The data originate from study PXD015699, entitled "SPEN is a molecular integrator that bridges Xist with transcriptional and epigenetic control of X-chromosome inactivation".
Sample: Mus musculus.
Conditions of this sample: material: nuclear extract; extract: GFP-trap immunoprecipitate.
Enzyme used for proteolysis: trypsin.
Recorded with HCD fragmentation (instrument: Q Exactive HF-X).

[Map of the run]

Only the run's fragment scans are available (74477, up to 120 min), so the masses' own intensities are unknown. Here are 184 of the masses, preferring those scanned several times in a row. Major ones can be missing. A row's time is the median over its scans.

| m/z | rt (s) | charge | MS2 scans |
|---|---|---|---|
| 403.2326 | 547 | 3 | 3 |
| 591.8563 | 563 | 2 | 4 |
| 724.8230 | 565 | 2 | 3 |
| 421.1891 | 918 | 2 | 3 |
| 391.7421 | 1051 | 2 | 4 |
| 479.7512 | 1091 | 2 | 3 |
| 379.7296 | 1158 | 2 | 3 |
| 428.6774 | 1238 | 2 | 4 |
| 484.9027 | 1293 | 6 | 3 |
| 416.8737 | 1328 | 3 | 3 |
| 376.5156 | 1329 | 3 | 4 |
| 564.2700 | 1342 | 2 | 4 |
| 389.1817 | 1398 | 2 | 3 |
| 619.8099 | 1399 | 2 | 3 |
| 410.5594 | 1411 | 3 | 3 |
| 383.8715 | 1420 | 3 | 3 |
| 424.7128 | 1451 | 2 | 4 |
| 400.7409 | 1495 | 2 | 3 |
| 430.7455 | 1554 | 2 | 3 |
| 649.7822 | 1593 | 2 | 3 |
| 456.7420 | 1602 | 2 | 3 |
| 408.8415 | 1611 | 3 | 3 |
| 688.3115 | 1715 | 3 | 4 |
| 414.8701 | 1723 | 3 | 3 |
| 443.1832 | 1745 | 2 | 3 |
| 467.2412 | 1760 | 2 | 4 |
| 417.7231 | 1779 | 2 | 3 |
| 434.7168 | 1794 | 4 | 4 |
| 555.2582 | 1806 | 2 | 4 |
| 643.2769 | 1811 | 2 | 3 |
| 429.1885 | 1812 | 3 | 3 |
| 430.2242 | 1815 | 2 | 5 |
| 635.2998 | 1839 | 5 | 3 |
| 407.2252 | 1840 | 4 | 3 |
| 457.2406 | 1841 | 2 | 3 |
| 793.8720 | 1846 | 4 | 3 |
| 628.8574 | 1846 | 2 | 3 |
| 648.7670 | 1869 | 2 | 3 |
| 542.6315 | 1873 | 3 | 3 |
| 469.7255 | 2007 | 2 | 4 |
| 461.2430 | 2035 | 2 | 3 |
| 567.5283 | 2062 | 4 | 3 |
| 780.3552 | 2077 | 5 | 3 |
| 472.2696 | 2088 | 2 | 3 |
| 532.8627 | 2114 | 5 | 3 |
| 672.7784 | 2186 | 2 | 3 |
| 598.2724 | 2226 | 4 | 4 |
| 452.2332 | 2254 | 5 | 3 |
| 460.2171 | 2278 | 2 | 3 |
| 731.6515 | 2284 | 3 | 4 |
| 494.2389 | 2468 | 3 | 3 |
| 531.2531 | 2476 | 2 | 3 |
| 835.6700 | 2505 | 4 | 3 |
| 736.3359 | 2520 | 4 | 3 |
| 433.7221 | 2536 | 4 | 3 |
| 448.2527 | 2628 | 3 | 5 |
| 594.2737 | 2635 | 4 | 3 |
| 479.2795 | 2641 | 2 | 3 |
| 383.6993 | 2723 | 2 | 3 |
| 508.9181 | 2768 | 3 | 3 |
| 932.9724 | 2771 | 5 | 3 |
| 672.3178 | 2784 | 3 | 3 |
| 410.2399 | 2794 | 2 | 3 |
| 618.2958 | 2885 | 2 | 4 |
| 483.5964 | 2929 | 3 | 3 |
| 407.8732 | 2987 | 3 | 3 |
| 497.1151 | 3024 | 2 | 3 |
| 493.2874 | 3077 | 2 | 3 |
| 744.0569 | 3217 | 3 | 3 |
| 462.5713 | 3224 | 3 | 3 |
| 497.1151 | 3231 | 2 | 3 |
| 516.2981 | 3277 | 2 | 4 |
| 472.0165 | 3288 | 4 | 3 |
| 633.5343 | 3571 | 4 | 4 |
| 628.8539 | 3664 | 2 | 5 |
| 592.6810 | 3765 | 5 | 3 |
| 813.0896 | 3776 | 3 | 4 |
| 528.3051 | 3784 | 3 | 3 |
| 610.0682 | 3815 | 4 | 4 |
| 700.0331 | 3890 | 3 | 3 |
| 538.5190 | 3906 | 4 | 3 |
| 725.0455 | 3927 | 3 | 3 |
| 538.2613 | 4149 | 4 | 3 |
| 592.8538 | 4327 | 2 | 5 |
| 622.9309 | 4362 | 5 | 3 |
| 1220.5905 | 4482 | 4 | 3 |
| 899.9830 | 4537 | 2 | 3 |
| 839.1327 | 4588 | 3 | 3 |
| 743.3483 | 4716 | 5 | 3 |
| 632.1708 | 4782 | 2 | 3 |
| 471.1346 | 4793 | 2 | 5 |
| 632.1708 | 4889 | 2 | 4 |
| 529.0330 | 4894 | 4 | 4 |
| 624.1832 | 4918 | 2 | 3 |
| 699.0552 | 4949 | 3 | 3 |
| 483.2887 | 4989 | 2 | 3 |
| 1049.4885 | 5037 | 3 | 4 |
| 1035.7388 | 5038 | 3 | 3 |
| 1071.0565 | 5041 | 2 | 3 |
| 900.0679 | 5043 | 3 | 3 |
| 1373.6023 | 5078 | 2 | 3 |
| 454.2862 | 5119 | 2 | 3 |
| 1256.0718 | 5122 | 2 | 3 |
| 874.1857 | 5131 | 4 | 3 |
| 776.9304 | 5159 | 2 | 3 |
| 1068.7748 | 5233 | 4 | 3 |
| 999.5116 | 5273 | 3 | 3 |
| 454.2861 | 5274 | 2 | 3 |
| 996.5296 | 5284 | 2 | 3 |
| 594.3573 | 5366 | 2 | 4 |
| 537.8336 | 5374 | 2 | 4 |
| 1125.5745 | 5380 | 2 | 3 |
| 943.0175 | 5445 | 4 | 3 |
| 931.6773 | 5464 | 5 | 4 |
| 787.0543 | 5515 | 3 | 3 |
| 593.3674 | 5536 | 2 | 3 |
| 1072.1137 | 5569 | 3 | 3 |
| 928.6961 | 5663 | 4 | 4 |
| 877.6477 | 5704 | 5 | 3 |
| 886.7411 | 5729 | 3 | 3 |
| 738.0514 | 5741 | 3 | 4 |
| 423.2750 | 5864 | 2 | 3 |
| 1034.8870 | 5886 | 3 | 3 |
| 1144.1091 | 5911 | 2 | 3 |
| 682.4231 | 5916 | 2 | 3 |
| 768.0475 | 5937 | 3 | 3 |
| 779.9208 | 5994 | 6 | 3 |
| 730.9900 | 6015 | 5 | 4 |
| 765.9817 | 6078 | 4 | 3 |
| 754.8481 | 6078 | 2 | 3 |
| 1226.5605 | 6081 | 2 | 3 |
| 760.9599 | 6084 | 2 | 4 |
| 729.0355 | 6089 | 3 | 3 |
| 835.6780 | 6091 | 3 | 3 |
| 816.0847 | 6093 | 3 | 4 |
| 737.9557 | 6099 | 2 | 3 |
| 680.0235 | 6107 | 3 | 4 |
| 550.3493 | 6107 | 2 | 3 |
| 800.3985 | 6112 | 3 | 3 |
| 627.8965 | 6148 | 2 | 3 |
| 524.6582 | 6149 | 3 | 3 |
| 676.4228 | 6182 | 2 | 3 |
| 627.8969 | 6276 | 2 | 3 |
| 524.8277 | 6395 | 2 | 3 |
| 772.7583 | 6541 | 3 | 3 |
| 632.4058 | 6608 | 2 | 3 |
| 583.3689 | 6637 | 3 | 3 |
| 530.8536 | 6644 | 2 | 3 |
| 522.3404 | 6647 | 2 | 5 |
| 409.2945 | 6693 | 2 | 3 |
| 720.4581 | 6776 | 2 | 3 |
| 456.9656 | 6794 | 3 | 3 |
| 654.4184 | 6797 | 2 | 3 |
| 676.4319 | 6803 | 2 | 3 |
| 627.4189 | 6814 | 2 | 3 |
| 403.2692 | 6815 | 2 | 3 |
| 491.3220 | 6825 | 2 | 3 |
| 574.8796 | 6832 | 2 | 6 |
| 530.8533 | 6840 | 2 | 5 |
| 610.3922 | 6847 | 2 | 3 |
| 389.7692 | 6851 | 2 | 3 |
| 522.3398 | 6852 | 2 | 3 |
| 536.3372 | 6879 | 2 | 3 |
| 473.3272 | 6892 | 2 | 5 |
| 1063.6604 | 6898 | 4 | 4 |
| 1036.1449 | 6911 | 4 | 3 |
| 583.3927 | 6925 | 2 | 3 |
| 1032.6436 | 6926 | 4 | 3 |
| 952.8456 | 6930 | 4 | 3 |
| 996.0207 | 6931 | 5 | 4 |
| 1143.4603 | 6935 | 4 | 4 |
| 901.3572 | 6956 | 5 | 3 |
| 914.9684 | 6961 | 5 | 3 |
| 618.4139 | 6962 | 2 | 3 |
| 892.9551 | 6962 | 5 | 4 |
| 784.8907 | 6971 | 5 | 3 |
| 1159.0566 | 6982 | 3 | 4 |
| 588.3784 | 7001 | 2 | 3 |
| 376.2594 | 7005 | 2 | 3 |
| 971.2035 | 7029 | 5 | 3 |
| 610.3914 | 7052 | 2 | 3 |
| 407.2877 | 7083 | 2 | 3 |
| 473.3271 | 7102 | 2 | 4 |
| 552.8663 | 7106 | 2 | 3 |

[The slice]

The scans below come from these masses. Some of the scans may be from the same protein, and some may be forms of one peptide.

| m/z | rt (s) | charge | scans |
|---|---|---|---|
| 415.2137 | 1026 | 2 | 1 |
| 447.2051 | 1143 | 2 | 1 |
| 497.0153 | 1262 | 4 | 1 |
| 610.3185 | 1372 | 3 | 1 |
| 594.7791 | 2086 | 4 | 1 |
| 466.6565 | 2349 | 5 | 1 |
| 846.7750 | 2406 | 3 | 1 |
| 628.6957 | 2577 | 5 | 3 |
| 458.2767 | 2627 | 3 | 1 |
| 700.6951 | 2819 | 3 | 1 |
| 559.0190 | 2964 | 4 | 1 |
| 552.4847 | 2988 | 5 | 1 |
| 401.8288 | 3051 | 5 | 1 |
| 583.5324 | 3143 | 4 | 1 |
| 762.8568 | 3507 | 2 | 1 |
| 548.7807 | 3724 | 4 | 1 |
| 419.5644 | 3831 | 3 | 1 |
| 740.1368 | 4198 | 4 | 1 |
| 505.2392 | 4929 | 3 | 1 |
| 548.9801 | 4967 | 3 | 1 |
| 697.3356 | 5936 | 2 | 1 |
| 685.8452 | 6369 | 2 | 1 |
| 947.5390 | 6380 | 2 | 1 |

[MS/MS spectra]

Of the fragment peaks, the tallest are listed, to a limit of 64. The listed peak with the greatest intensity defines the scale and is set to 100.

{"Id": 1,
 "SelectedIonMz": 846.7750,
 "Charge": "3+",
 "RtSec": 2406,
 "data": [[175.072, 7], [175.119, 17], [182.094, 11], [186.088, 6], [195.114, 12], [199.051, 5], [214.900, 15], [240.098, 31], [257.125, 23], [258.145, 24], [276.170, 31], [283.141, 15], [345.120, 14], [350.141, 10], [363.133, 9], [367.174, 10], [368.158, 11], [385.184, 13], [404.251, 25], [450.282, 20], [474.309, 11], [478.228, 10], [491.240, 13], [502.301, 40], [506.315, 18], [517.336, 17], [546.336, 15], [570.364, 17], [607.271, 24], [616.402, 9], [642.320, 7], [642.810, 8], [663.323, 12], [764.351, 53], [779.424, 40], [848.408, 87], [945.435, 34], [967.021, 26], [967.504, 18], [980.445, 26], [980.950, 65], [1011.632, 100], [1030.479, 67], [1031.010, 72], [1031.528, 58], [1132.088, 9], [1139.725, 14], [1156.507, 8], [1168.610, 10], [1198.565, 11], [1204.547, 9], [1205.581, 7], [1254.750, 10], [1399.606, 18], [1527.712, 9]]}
Leading candidate: SDFKEYEKEQDKPANLVLKEK
Probability: 0.99
Alternatives: none
Peak assignments: 1011.632 is y9, 848.408 is b14++, 764.351 is b12++, 779.424 is y19+++, 404.251 is y3, 258.145 is y2-H2O, 607.271 is b5, 506.315 is y9++, 1399.606 is b11, 517.336 is y4, 570.364 is y10++, 283.141 is PAN internal, 1139.725 is y10, 478.228 is b4, 350.141 is b3, 1168.610 is y19++, 1254.750 is y11, 616.402 is y5, 1132.088 is b19++, 1527.712 is b12, 1156.507 is b9, 175.072 is a2

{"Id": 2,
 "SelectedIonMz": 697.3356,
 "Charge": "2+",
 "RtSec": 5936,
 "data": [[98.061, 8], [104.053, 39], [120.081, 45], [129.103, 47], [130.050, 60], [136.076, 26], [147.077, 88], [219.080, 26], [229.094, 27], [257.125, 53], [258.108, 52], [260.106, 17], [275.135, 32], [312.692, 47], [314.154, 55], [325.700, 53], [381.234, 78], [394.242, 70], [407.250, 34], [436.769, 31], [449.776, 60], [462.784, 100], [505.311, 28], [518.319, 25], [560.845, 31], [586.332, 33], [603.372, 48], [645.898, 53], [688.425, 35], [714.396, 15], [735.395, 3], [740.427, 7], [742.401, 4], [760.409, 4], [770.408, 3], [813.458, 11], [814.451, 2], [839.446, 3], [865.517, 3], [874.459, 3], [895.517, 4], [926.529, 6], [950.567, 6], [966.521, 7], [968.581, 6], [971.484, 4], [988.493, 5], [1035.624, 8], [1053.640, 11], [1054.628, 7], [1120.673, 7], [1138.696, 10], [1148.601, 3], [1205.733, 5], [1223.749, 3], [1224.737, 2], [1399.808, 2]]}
Leading candidate: MSILAMINNMQQ
Probability: 0.99
Alternatives: none
Peak assignments: 147.077 is y1, 130.050 is y1-NH3, 314.154 is b3-H2O, 257.125 is y2-H2O, 258.108 is y2-NH3, 104.053 is immonium M, 275.135 is y2, 219.080 is b2, 988.493 is b9, 742.401 is b7-H2O, 760.409 is b7, 874.459 is b8

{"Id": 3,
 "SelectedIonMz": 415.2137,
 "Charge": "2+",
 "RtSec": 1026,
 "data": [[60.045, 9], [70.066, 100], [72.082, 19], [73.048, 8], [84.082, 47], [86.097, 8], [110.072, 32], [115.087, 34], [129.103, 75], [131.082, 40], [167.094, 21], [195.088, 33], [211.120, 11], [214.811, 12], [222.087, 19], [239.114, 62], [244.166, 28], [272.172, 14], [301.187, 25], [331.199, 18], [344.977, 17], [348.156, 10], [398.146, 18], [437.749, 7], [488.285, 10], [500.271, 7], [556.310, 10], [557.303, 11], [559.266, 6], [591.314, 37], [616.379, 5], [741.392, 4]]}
Leading candidate: THPYSPK
Probability: 0.85
Alternatives: something else (0.15)
Peak assignments: 70.066 is immonium P, 129.103 is y1-H2O, 239.114 is b2, 84.082 is immonium K-NH3, 591.314 is y5, 110.072 is immonium H, 244.166 is y2, 331.199 is y3, 211.120 is a2, 348.156 is PYS internal, 60.045 is immonium S

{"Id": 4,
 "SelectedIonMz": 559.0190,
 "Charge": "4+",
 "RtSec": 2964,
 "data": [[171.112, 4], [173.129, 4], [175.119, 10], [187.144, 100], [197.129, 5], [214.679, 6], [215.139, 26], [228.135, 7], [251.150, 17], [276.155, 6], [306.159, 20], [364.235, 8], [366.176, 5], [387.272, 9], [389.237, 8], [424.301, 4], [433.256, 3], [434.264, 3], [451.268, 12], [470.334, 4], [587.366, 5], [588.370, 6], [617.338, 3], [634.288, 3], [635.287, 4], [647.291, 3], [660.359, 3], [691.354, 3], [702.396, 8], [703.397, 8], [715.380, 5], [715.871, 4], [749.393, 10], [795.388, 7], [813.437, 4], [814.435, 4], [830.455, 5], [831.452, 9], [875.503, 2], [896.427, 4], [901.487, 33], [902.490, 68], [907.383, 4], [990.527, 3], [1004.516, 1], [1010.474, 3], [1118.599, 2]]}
Leading candidate: LHISPSNMTNQNTNEYLEK
Probability: 0.99
Alternatives: none
Peak assignments: 251.150 is b2, 451.268 is b4, 749.393 is b7, 364.235 is b3, 389.237 is y3, 795.388 is y6, 276.155 is y2, 896.427 is y7, 433.256 is b4-H2O, 1010.474 is y8, 617.338 is b6-H2O

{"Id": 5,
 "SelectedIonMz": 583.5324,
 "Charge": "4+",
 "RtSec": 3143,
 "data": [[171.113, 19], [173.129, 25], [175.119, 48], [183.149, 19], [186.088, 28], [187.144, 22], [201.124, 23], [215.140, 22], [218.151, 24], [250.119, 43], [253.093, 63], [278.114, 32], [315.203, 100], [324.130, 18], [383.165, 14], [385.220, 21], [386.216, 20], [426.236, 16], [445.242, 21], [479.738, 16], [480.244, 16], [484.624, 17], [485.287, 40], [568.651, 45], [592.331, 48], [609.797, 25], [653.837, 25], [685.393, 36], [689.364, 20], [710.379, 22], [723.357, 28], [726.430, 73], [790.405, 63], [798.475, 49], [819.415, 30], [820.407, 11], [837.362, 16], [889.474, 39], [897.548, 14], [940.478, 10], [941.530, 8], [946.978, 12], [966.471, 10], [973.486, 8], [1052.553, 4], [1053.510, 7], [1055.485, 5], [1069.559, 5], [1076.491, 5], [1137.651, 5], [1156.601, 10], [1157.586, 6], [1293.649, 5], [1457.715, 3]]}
Leading candidate: ANAEEMTKYHSDDYIKFLR
Probability: 0.90
Alternatives: none
Peak assignments: 175.119 is y1, 186.088 is b2, 1156.601 is y9, 973.486 is y15++, 1293.649 is y10, 1069.559 is y8, 1052.553 is y8-NH3

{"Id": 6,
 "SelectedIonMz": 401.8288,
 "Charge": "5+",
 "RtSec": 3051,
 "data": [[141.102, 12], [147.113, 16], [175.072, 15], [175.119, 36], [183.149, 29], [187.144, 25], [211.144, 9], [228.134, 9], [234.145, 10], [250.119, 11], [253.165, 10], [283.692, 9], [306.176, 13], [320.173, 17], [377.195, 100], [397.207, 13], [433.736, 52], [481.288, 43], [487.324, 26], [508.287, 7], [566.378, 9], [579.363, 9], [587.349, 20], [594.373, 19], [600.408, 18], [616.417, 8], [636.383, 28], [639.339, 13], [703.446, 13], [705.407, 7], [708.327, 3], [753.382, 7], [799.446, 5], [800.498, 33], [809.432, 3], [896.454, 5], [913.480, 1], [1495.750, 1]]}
Leading candidate: IRMTHNLLLNYGLYRK
Probability: 0.99
Alternatives: none
Peak assignments: 377.195 is b6++, 433.736 is b7++, 636.383 is y5, 320.173 is b5++, 147.113 is y1, 639.339 is b5, 253.165 is b2-NH3, 579.363 is y4, 753.382 is b6, 799.446 is y6, 896.454 is y7-NH3, 913.480 is y7

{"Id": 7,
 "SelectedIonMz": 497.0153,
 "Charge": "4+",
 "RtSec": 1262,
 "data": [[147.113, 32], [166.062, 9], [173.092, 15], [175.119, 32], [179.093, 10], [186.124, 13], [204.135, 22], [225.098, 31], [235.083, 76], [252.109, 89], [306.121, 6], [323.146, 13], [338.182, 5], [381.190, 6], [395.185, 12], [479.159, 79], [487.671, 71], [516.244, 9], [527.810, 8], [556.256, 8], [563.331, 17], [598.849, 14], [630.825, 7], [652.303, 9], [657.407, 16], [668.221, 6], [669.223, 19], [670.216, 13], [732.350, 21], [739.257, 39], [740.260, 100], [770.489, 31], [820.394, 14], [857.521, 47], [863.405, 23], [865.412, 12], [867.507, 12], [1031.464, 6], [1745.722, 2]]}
Leading candidate: HLAESNHAASKSPAPGVRR
Probability: 0.90
Alternatives: none
Peak assignments: 175.119 is y1, 563.331 is y11++, 598.849 is y12++, 395.185 is b7++, 652.303 is b6, 527.810 is y10++

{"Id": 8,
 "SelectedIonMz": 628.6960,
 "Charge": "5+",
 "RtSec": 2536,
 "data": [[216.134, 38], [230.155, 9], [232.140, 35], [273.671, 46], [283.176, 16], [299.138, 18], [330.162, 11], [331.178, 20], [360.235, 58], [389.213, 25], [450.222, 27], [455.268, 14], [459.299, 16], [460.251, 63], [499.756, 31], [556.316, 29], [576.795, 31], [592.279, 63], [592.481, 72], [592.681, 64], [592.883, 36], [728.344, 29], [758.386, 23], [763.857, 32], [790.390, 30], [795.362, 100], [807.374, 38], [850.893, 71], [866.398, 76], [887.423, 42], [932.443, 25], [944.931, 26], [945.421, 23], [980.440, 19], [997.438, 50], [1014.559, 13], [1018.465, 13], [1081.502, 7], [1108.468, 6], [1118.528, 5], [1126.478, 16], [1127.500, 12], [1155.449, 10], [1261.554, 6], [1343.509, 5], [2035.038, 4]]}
Leading candidate: unassigned

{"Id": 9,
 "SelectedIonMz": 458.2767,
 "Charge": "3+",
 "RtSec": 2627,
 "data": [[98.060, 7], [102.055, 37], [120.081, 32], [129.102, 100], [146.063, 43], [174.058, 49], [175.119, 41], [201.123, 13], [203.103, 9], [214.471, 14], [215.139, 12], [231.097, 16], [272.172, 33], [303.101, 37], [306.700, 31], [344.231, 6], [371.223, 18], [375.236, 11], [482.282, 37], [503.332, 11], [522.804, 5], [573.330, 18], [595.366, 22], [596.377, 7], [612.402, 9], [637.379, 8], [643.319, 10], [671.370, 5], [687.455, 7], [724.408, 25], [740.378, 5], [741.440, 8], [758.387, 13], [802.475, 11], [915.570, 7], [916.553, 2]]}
Leading candidate: VKTEIDALKSLR
Probability: 0.99
Alternatives: none
Peak assignments: 175.119 is y1, 102.055 is immonium E, 573.330 is y10++, 503.332 is y4, 375.236 is y3, 802.475 is y7, 637.379 is y11++, 915.570 is y8, 687.455 is y6, 344.231 is y6++, 740.378 is b7-NH3, 522.804 is y9++

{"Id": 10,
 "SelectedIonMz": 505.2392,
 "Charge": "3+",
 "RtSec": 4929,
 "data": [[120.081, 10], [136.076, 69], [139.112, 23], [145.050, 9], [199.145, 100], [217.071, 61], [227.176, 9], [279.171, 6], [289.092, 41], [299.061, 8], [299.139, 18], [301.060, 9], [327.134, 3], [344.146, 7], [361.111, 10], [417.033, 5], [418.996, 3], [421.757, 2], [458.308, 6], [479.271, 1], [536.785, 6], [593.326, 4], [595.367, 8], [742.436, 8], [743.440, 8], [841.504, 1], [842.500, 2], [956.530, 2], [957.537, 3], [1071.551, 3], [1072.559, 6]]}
Leading candidate: unassigned
Seems to contain ions of: YYIDDVFHALVR [z=3] - 327.134 is b2, 458.308 is y4, 595.367 is y5, 742.436 is y6, 841.504 is y7, 956.530 is y8

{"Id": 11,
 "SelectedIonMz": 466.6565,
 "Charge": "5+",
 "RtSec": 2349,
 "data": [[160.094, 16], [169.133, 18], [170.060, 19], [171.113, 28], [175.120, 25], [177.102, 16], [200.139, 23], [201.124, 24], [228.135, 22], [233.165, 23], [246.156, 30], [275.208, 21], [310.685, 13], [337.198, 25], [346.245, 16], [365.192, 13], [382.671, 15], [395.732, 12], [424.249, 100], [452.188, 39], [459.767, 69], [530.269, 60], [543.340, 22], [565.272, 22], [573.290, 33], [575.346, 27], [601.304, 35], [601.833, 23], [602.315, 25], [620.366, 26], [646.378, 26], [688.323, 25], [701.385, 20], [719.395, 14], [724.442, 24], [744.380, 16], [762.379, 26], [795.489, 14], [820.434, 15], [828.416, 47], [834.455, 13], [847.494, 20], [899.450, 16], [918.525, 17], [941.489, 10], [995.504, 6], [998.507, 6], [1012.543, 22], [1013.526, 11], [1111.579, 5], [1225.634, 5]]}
Leading candidate: LNKQQTDIAVNWAGGLHHAKK
Probability: 0.99
Alternatives: none
Peak assignments: 424.249 is y8++, 459.767 is y9++, 828.416 is b7, 171.113 is AV internal, 620.366 is y5, 337.198 is HAK internal, 200.139 is a2, 1012.543 is b9, 228.135 is b2, 275.208 is y2, 701.385 is y19+++, 847.494 is y8, 918.525 is y9, 346.245 is y3, 310.685 is y5++, 365.192 is GGLH internal, 395.732 is y7++, 995.504 is b9-NH3
Further peaks fit a co-eluting peptide: HEQGLSTALSVEK [z=3] - 452.188 is b4, 565.272 is b5, 646.378 is y6, 834.455 is y8

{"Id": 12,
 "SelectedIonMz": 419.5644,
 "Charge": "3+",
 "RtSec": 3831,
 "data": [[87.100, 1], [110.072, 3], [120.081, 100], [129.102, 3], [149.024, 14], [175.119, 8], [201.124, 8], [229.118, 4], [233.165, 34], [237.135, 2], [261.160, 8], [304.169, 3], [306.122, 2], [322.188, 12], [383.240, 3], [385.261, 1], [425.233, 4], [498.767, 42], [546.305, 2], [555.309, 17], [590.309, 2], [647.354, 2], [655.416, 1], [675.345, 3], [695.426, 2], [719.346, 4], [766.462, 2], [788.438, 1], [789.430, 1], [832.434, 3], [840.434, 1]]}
Leading candidate: FLFLEREFR
Probability: 0.99
Alternatives: none
Peak assignments: 120.081 is immonium F, 498.767 is y7++, 233.165 is a2, 555.309 is y8++, 322.188 is y2, 261.160 is b2, 175.119 is y1, 719.346 is y5-NH3, 425.233 is y6++, 832.434 is y6-NH3, 304.169 is y4++, 590.309 is y4-NH3, 546.305 is y8-H2O++, 788.438 is b6-H2O, 789.430 is b6-NH3

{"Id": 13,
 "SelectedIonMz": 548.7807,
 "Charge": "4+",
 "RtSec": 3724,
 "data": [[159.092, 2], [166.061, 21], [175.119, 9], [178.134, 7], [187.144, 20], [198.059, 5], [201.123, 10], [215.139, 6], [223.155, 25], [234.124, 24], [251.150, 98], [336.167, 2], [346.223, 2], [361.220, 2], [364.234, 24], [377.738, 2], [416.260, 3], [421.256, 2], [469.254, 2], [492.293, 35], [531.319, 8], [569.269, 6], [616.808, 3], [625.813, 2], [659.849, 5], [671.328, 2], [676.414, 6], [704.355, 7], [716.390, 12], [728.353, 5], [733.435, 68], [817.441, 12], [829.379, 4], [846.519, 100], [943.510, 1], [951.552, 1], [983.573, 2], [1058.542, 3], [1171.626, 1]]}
Leading candidate: IGRQHQAGSDSLLTGMAFFR
Probability: 0.90
Alternatives: none
Peak assignments: 175.119 is y1, 569.269 is b11++, 728.353 is y6, 616.808 is b12-H2O++, 671.328 is y5, 625.813 is b12++, 336.167 is y5++, 469.254 is y3

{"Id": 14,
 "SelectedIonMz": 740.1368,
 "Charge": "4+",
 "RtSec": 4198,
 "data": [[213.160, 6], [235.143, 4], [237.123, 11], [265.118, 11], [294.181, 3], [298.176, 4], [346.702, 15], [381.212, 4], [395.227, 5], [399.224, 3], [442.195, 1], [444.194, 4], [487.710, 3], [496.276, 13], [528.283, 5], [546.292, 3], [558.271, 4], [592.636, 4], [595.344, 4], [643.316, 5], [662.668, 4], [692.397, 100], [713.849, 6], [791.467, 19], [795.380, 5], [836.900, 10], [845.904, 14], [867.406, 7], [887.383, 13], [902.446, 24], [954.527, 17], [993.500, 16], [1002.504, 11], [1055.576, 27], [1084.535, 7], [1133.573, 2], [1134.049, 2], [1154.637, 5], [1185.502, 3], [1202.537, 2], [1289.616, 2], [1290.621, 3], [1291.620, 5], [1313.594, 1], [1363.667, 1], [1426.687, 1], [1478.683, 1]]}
Leading candidate: KRNEDEDSPNKLYTLVTYVPVTTFK
Probability: 0.99
Alternatives: none
Peak assignments: 692.397 is y6, 1055.576 is y9, 902.446 is b15++, 791.467 is y7, 954.527 is y8, 993.500 is b17-H2O++, 346.702 is y6++, 845.904 is b14++, 496.276 is y4, 887.383 is b7, 237.123 is YT-CO internal, 265.118 is YT internal, 1002.504 is b17++, 836.900 is b14-H2O++, 213.160 is LV internal, 713.849 is b12++, 795.380 is b13++, 395.227 is y3, 528.283 is b4, 1154.637 is y10, 643.316 is b5, 595.344 is y5, 298.176 is y5++, 444.194 is b7++, 294.181 is y2, 487.710 is b8++, 546.292 is PVTTF internal, 399.224 is PVTT internal, 1185.502 is b10, 1133.573 is b19++, 1426.687 is b12, 1313.594 is b11

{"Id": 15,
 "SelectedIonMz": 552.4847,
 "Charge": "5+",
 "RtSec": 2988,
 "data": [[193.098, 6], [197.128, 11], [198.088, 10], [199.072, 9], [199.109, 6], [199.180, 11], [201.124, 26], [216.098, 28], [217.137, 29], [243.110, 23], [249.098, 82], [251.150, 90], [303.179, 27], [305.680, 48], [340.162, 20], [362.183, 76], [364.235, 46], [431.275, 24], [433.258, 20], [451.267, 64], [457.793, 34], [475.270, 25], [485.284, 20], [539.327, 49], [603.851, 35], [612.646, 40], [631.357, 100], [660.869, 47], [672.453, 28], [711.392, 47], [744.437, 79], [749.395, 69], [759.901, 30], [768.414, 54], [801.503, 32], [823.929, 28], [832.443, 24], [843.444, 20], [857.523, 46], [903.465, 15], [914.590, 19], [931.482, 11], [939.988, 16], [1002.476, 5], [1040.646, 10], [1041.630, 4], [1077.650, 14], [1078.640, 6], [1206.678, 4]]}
Relative to scan 4, the neutral mass is about 525.34 Da heavier. Recurring here: scan 4's b2, b3, b4 and b7. Moved by the same mass: scan 4's y2 to 801.503 (y6 here), y3 to 914.590 (y7 here).
Leading candidate: LHISPSNMTNQNTNEYLEKIKQR
Probability: 0.99
Alternatives: none
Peak assignments: 251.150 is b2, 749.395 is b7, 451.267 is b4, 768.414 is y12++, 539.327 is y8++, 660.869 is y10++, 711.392 is y11++, 364.235 is b3, 603.851 is y9++, 457.793 is y7++, 801.503 is y6, 759.901 is y12-NH3++, 672.453 is y5, 823.929 is y13-NH3++, 216.098 is TN internal, 303.179 is y2, 201.124 is IS internal, 431.275 is y3, 832.443 is y13++, 243.110 is NQ internal, 433.258 is b4-H2O, 914.590 is y7, 939.988 is y15++, 1077.650 is y8, 931.482 is y15-NH3++, 198.088 is TN-H2O internal, 1206.678 is y9

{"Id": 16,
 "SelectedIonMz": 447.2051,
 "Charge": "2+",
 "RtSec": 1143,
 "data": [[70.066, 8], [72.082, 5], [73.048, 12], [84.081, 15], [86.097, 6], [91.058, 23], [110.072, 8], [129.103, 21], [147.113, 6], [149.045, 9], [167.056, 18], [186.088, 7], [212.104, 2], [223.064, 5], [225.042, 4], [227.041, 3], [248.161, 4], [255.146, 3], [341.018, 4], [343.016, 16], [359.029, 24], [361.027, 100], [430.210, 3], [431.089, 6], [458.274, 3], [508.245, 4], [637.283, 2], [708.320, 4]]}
Leading candidate: ANAEEMTK
Probability: 0.90
Alternatives: none
Peak assignments: 129.103 is y1-H2O, 84.081 is immonium K-NH3, 186.088 is b2, 147.113 is y1, 708.320 is y6, 248.161 is y2, 508.245 is y4, 637.283 is y5

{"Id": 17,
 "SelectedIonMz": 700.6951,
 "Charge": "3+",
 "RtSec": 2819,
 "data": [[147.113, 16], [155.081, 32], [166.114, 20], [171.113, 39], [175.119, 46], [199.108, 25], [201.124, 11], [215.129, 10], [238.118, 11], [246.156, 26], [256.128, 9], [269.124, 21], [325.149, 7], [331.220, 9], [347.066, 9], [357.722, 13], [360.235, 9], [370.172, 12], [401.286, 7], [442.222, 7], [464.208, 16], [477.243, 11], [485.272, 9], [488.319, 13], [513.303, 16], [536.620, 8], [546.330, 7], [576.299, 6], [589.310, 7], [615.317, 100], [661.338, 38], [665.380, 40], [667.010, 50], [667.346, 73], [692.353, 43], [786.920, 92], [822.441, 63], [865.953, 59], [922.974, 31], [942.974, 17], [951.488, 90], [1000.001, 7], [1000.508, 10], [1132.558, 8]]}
Leading candidate: TPGNSAGADTLTTGVISPERR
Probability: 0.90
Alternatives: none
Peak assignments: 786.920 is y15++, 951.488 is y19++, 667.346 is y20+++ iso1, 822.441 is y16++, 865.953 is y17++, 667.010 is y20+++, 175.119 is y1, 665.380 is y12++, 171.113 is a2, 155.081 is PG internal, 922.974 is y18++, 199.108 is b2, 269.124 is PGN internal, 166.114 is y2++, 942.974 is y19-NH3++, 370.172 is b4, 238.118 is b3-H2O, 201.124 is IS internal, 256.128 is b3, 331.220 is y2

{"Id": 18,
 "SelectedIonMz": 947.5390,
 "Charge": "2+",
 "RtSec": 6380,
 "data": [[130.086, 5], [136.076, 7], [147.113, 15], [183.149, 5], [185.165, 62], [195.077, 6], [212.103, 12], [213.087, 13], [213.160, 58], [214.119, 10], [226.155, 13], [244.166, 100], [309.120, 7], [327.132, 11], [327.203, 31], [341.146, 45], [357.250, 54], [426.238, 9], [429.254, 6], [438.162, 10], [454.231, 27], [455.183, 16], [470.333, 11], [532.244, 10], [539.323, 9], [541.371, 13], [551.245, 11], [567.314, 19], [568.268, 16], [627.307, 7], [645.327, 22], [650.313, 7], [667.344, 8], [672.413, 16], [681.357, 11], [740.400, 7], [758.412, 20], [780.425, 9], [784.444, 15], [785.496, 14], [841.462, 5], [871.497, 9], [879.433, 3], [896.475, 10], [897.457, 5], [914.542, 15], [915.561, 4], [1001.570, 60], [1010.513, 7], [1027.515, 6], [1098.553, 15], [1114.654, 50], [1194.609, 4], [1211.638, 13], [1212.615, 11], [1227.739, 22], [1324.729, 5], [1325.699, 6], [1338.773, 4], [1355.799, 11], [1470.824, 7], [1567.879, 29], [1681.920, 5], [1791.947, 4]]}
Leading candidate: LVNPDQLLSEIMAILPK
Probability: 0.99
Alternatives: none
Peak assignments: 244.166 is y2, 185.165 is a2, 1001.570 is y9, 213.160 is b2, 357.250 is y3, 1114.654 is y10, 341.146 is PDQ internal, 327.203 is b3, 1567.879 is y14, 454.231 is PDQL internal, 1227.739 is y11, 567.314 is PDQLL internal, 672.413 is y6, 784.444 is y14++, 914.542 is y8, 147.113 is y1, 785.496 is y7, 226.155 is y2-H2O, 213.087 is PD internal, 541.371 is y5, 212.103 is NP internal, 1355.799 is y12, 327.132 is NPD internal, 470.333 is y4, 214.119 is VN internal, 780.425 is b7, 667.344 is b6, 1470.824 is y13, 650.313 is b6-NH3, 429.254 is IMAI internal, 1681.920 is y15, 841.462 is y15++, 130.086 is y1-NH3, 1338.773 is y12-NH3

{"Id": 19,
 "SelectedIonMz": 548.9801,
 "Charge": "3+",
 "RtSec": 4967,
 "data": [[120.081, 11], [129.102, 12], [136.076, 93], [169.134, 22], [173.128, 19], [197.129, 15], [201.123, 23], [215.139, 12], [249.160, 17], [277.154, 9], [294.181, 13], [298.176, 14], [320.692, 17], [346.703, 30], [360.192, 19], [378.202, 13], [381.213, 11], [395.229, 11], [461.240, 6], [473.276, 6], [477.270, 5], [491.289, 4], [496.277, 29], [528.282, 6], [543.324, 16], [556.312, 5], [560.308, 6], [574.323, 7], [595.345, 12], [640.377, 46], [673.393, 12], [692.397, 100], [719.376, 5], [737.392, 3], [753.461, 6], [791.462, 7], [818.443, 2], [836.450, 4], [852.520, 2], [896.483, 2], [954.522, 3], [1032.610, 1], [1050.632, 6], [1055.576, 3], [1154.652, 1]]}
Relative to scan 14, this peptide measures about 1312.60 Da lighter. Recurring here: scan 14's y5, y5++, y6, y6++, y7, y8, y9 and y10.
Leading candidate: LYTLVTYVPVTTFK
Probability: 0.99
Alternatives: none
Peak assignments: 692.397 is y6, 136.076 is immonium Y, 346.703 is y6++, 496.277 is y4, 201.123 is VT internal, 169.134 is VP-CO internal, 173.128 is VT-CO internal, 360.192 is b3-H2O, 249.160 is a2, 197.129 is VP internal, 298.176 is y5++, 294.181 is y2, 378.202 is b3, 595.345 is y5, 215.139 is TL internal, 129.102 is y1-H2O, 673.393 is b6-H2O, 120.081 is immonium F, 395.229 is y3, 277.154 is b2, 791.462 is y7, 473.276 is b4-H2O, 461.240 is TYVP internal, 477.270 is YTLV internal, 836.450 is b7-H2O, 491.289 is b4, 954.522 is y8, 1055.576 is y9, 1154.652 is y10

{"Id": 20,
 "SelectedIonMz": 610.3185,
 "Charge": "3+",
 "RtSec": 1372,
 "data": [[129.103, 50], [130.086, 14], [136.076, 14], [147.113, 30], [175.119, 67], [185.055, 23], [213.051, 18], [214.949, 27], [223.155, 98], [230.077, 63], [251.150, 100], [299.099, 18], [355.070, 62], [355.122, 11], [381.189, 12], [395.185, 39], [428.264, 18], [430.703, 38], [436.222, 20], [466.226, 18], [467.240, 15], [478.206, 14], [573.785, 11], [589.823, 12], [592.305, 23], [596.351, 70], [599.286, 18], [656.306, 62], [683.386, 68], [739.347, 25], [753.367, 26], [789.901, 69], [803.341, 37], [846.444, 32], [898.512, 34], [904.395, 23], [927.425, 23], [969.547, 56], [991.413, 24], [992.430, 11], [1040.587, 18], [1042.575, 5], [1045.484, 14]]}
Leading candidate: HLAESNHAASKSPAPGVR
Probability: 0.99
Alternatives: none
Peak assignments: 251.150 is b2, 223.155 is a2, 596.351 is y6, 789.901 is y16++, 683.386 is y7, 175.119 is y1, 969.547 is y10, 395.185 is b7++, 430.703 is b8++, 898.512 is y9, 846.444 is y17++, 428.264 is y4, 466.226 is b9++, 1040.587 is y11, 573.785 is b11++
Further peaks fit a co-eluting peptide: DNSTM(+15.99)GYM(+15.99)AAK [z=2] - 147.113 is y1, 230.077 is b2, 436.222 is y4, 599.286 is y5, 656.306 is y6, 803.341 is y7, 904.395 is y8

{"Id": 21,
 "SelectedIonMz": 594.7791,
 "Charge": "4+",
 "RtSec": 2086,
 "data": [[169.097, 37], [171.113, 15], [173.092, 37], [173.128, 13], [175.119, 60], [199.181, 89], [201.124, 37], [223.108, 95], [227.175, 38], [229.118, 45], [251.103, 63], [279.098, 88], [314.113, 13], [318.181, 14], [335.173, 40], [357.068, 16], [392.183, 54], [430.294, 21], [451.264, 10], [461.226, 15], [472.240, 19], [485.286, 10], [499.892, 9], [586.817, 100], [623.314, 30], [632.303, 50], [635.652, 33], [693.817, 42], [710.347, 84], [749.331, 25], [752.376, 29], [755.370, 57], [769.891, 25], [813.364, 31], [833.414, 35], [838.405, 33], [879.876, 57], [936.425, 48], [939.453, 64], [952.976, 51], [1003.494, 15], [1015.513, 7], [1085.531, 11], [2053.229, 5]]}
Leading candidate: YDLILDEQGEDSKSSHSHTSK
Probability: 0.90
Alternatives: none
Peak assignments: 279.098 is b2, 251.103 is a2, 879.876 is y16++, 392.183 is b3, 936.425 is y17++, 693.817 is y13++, 813.364 is y15-H2O++, 749.331 is y14-NH3++, 1085.531 is y10

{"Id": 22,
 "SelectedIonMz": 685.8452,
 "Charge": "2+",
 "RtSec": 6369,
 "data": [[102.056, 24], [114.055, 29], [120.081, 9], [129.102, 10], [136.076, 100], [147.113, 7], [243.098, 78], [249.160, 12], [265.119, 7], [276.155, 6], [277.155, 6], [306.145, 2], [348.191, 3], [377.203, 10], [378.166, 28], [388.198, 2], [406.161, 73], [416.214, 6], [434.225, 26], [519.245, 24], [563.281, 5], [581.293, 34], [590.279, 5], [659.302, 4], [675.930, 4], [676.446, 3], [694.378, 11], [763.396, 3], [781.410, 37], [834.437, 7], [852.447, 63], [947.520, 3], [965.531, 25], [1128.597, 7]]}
Leading candidate: (+42.01)-AEYLASIFGTEK
Probability: 0.99
Alternatives: none
Peak assignments: 136.076 is immonium Y, 243.098 is b2, 406.161 is b3, 852.447 is y8, 781.410 is y7, 581.293 is y5, 114.055 is b1, 378.166 is a3, 434.225 is y4, 965.531 is y9, 519.245 is b4, 102.056 is immonium E, 249.160 is YL-CO internal, 694.378 is y6, 129.102 is y1-H2O, 377.203 is y3, 120.081 is immonium F, 147.113 is y1, 834.437 is y8-H2O, 1128.597 is y10, 277.155 is YL internal, 276.155 is y2, 416.214 is y4-H2O, 590.279 is b5, 563.281 is y5-H2O, 659.302 is b6-H2O, 947.520 is y9-H2O, 763.396 is y7-H2O, 348.191 is YLA internal, 306.145 is FGT internal

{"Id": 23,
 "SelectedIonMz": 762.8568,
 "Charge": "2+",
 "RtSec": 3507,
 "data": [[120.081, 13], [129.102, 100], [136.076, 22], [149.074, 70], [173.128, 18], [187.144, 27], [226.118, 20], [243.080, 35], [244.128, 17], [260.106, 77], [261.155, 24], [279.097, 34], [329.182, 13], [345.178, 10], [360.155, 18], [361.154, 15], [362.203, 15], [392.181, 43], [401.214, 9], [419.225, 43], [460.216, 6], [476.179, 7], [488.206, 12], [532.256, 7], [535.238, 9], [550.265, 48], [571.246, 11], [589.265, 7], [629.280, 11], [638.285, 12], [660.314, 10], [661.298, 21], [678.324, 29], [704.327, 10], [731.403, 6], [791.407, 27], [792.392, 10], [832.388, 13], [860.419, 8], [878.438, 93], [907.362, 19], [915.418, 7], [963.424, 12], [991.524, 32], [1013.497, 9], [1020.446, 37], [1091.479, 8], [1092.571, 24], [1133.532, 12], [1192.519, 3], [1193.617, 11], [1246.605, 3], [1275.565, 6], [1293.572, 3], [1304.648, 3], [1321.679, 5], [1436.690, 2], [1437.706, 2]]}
Leading candidate: YDLILDEQGEDSK
Probability: 0.90
Alternatives: none
Peak assignments: 129.102 is y1-H2O, 392.181 is b3, 1020.446 is y9, 279.097 is b2, 136.076 is immonium Y, 907.362 is y8, 1133.532 is y10, 535.238 is y5, 1246.605 is y11
Further peaks fit a co-eluting peptide: MQTDKPFDQTTISLQMGTNK [z=3] - 260.106 is b2, 261.155 is y2, 361.154 is b3, 362.203 is y3, 419.225 is y4, 476.179 is b4, 550.265 is y5, 678.324 is y6, 791.407 is y7, 878.438 is y8, 963.424 is b8, 991.524 is y9, 1091.479 is b9, 1092.571 is y10, 1193.617 is y11, 1293.572 is b11, 1321.679 is y12

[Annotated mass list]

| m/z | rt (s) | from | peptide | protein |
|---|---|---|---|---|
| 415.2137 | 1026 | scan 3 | THPYSPK | Usf1 (or a close relative) |
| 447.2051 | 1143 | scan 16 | ANAEEMTK | Hdac1 |
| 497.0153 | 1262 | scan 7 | HLAESNHAASKSPAPGVRR | Melk |
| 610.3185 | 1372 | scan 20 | HLAESNHAASKSPAPGVR | Melk |
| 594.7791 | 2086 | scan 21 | YDLILDEQGEDSKSSHSHTSK | Ppil4 |
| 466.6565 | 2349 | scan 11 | LNKQQTDIAVNWAGGLHHAKK | Hdac1 |
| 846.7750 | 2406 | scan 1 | SDFKEYEKEQDKPANLVLKEK | Ppil4 |
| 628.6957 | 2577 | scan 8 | unassigned | - |
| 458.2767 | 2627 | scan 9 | VKTEIDALKSLR | Melk |
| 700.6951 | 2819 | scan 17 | TPGNSAGADTLTTGVISPERR | Melk |
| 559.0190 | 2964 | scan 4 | LHISPSNMTNQNTNEYLEK | Hdac1 |
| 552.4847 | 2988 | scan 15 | LHISPSNMTNQNTNEYLEKIKQR | Hdac1 |
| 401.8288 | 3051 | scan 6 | IRMTHNLLLNYGLYRK | Hdac1 (or a close relative) |
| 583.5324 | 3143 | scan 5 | ANAEEMTKYHSDDYIKFLR | Hdac1 |
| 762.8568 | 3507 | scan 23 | YDLILDEQGEDSK | Ppil4 |
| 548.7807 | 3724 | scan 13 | IGRQHQAGSDSLLTGMAFFR | Cnot8 |
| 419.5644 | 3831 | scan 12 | FLFLEREFR | Znf655 |
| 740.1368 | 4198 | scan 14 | KRNEDEDSPNKLYTLVTYVPVTTFK | Rpl31 |
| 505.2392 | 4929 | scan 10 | unassigned | - |
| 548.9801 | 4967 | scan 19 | LYTLVTYVPVTTFK | Rpl31 |
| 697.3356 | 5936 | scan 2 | MSILAMINNMQQ | Cnot8 |
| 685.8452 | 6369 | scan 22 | (+42.01)-AEYLASIFGTEK | U2af1 (or a close relative) |
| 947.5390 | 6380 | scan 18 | LVNPDQLLSEIMAILPK | Melk |

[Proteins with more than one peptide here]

- Scans 1, 21 and 23: 3 peptides of Peptidyl-prolyl cis-trans isomerase-like 4 (Ppil4, Q9CXG3). These scans cover residues 334-354 and 363-383 of its 492 residues.
- Scans 2 and 13: 2 peptides of CCR4-NOT transcription complex subunit 8 (Cnot8, Q9D8X5). These scans cover residues 221-240 and 281-292 of its 292 residues.
- Scans 4, 5, 6, 11, 15 and 16: 6 peptides of Histone deacetylase 1 (Hdac1, O09106). These scans cover residues 35-50, 59-77, 124-144 and 343-365 of its 482 residues. 1 of the peptides could also come from a close relative.
- Scans 7, 9, 17, 18 and 20: 5 peptides of Maternal embryonic leucine zipper kinase (Melk, Q61846). These scans cover residues 54-65, 388-406, 474-494 and 560-576 of its 643 residues.
- Scans 14 and 19: 2 peptides of Large ribosomal subunit protein eL31 (Rpl31, P62900). These scans cover residues 91-115 of its 125 residues.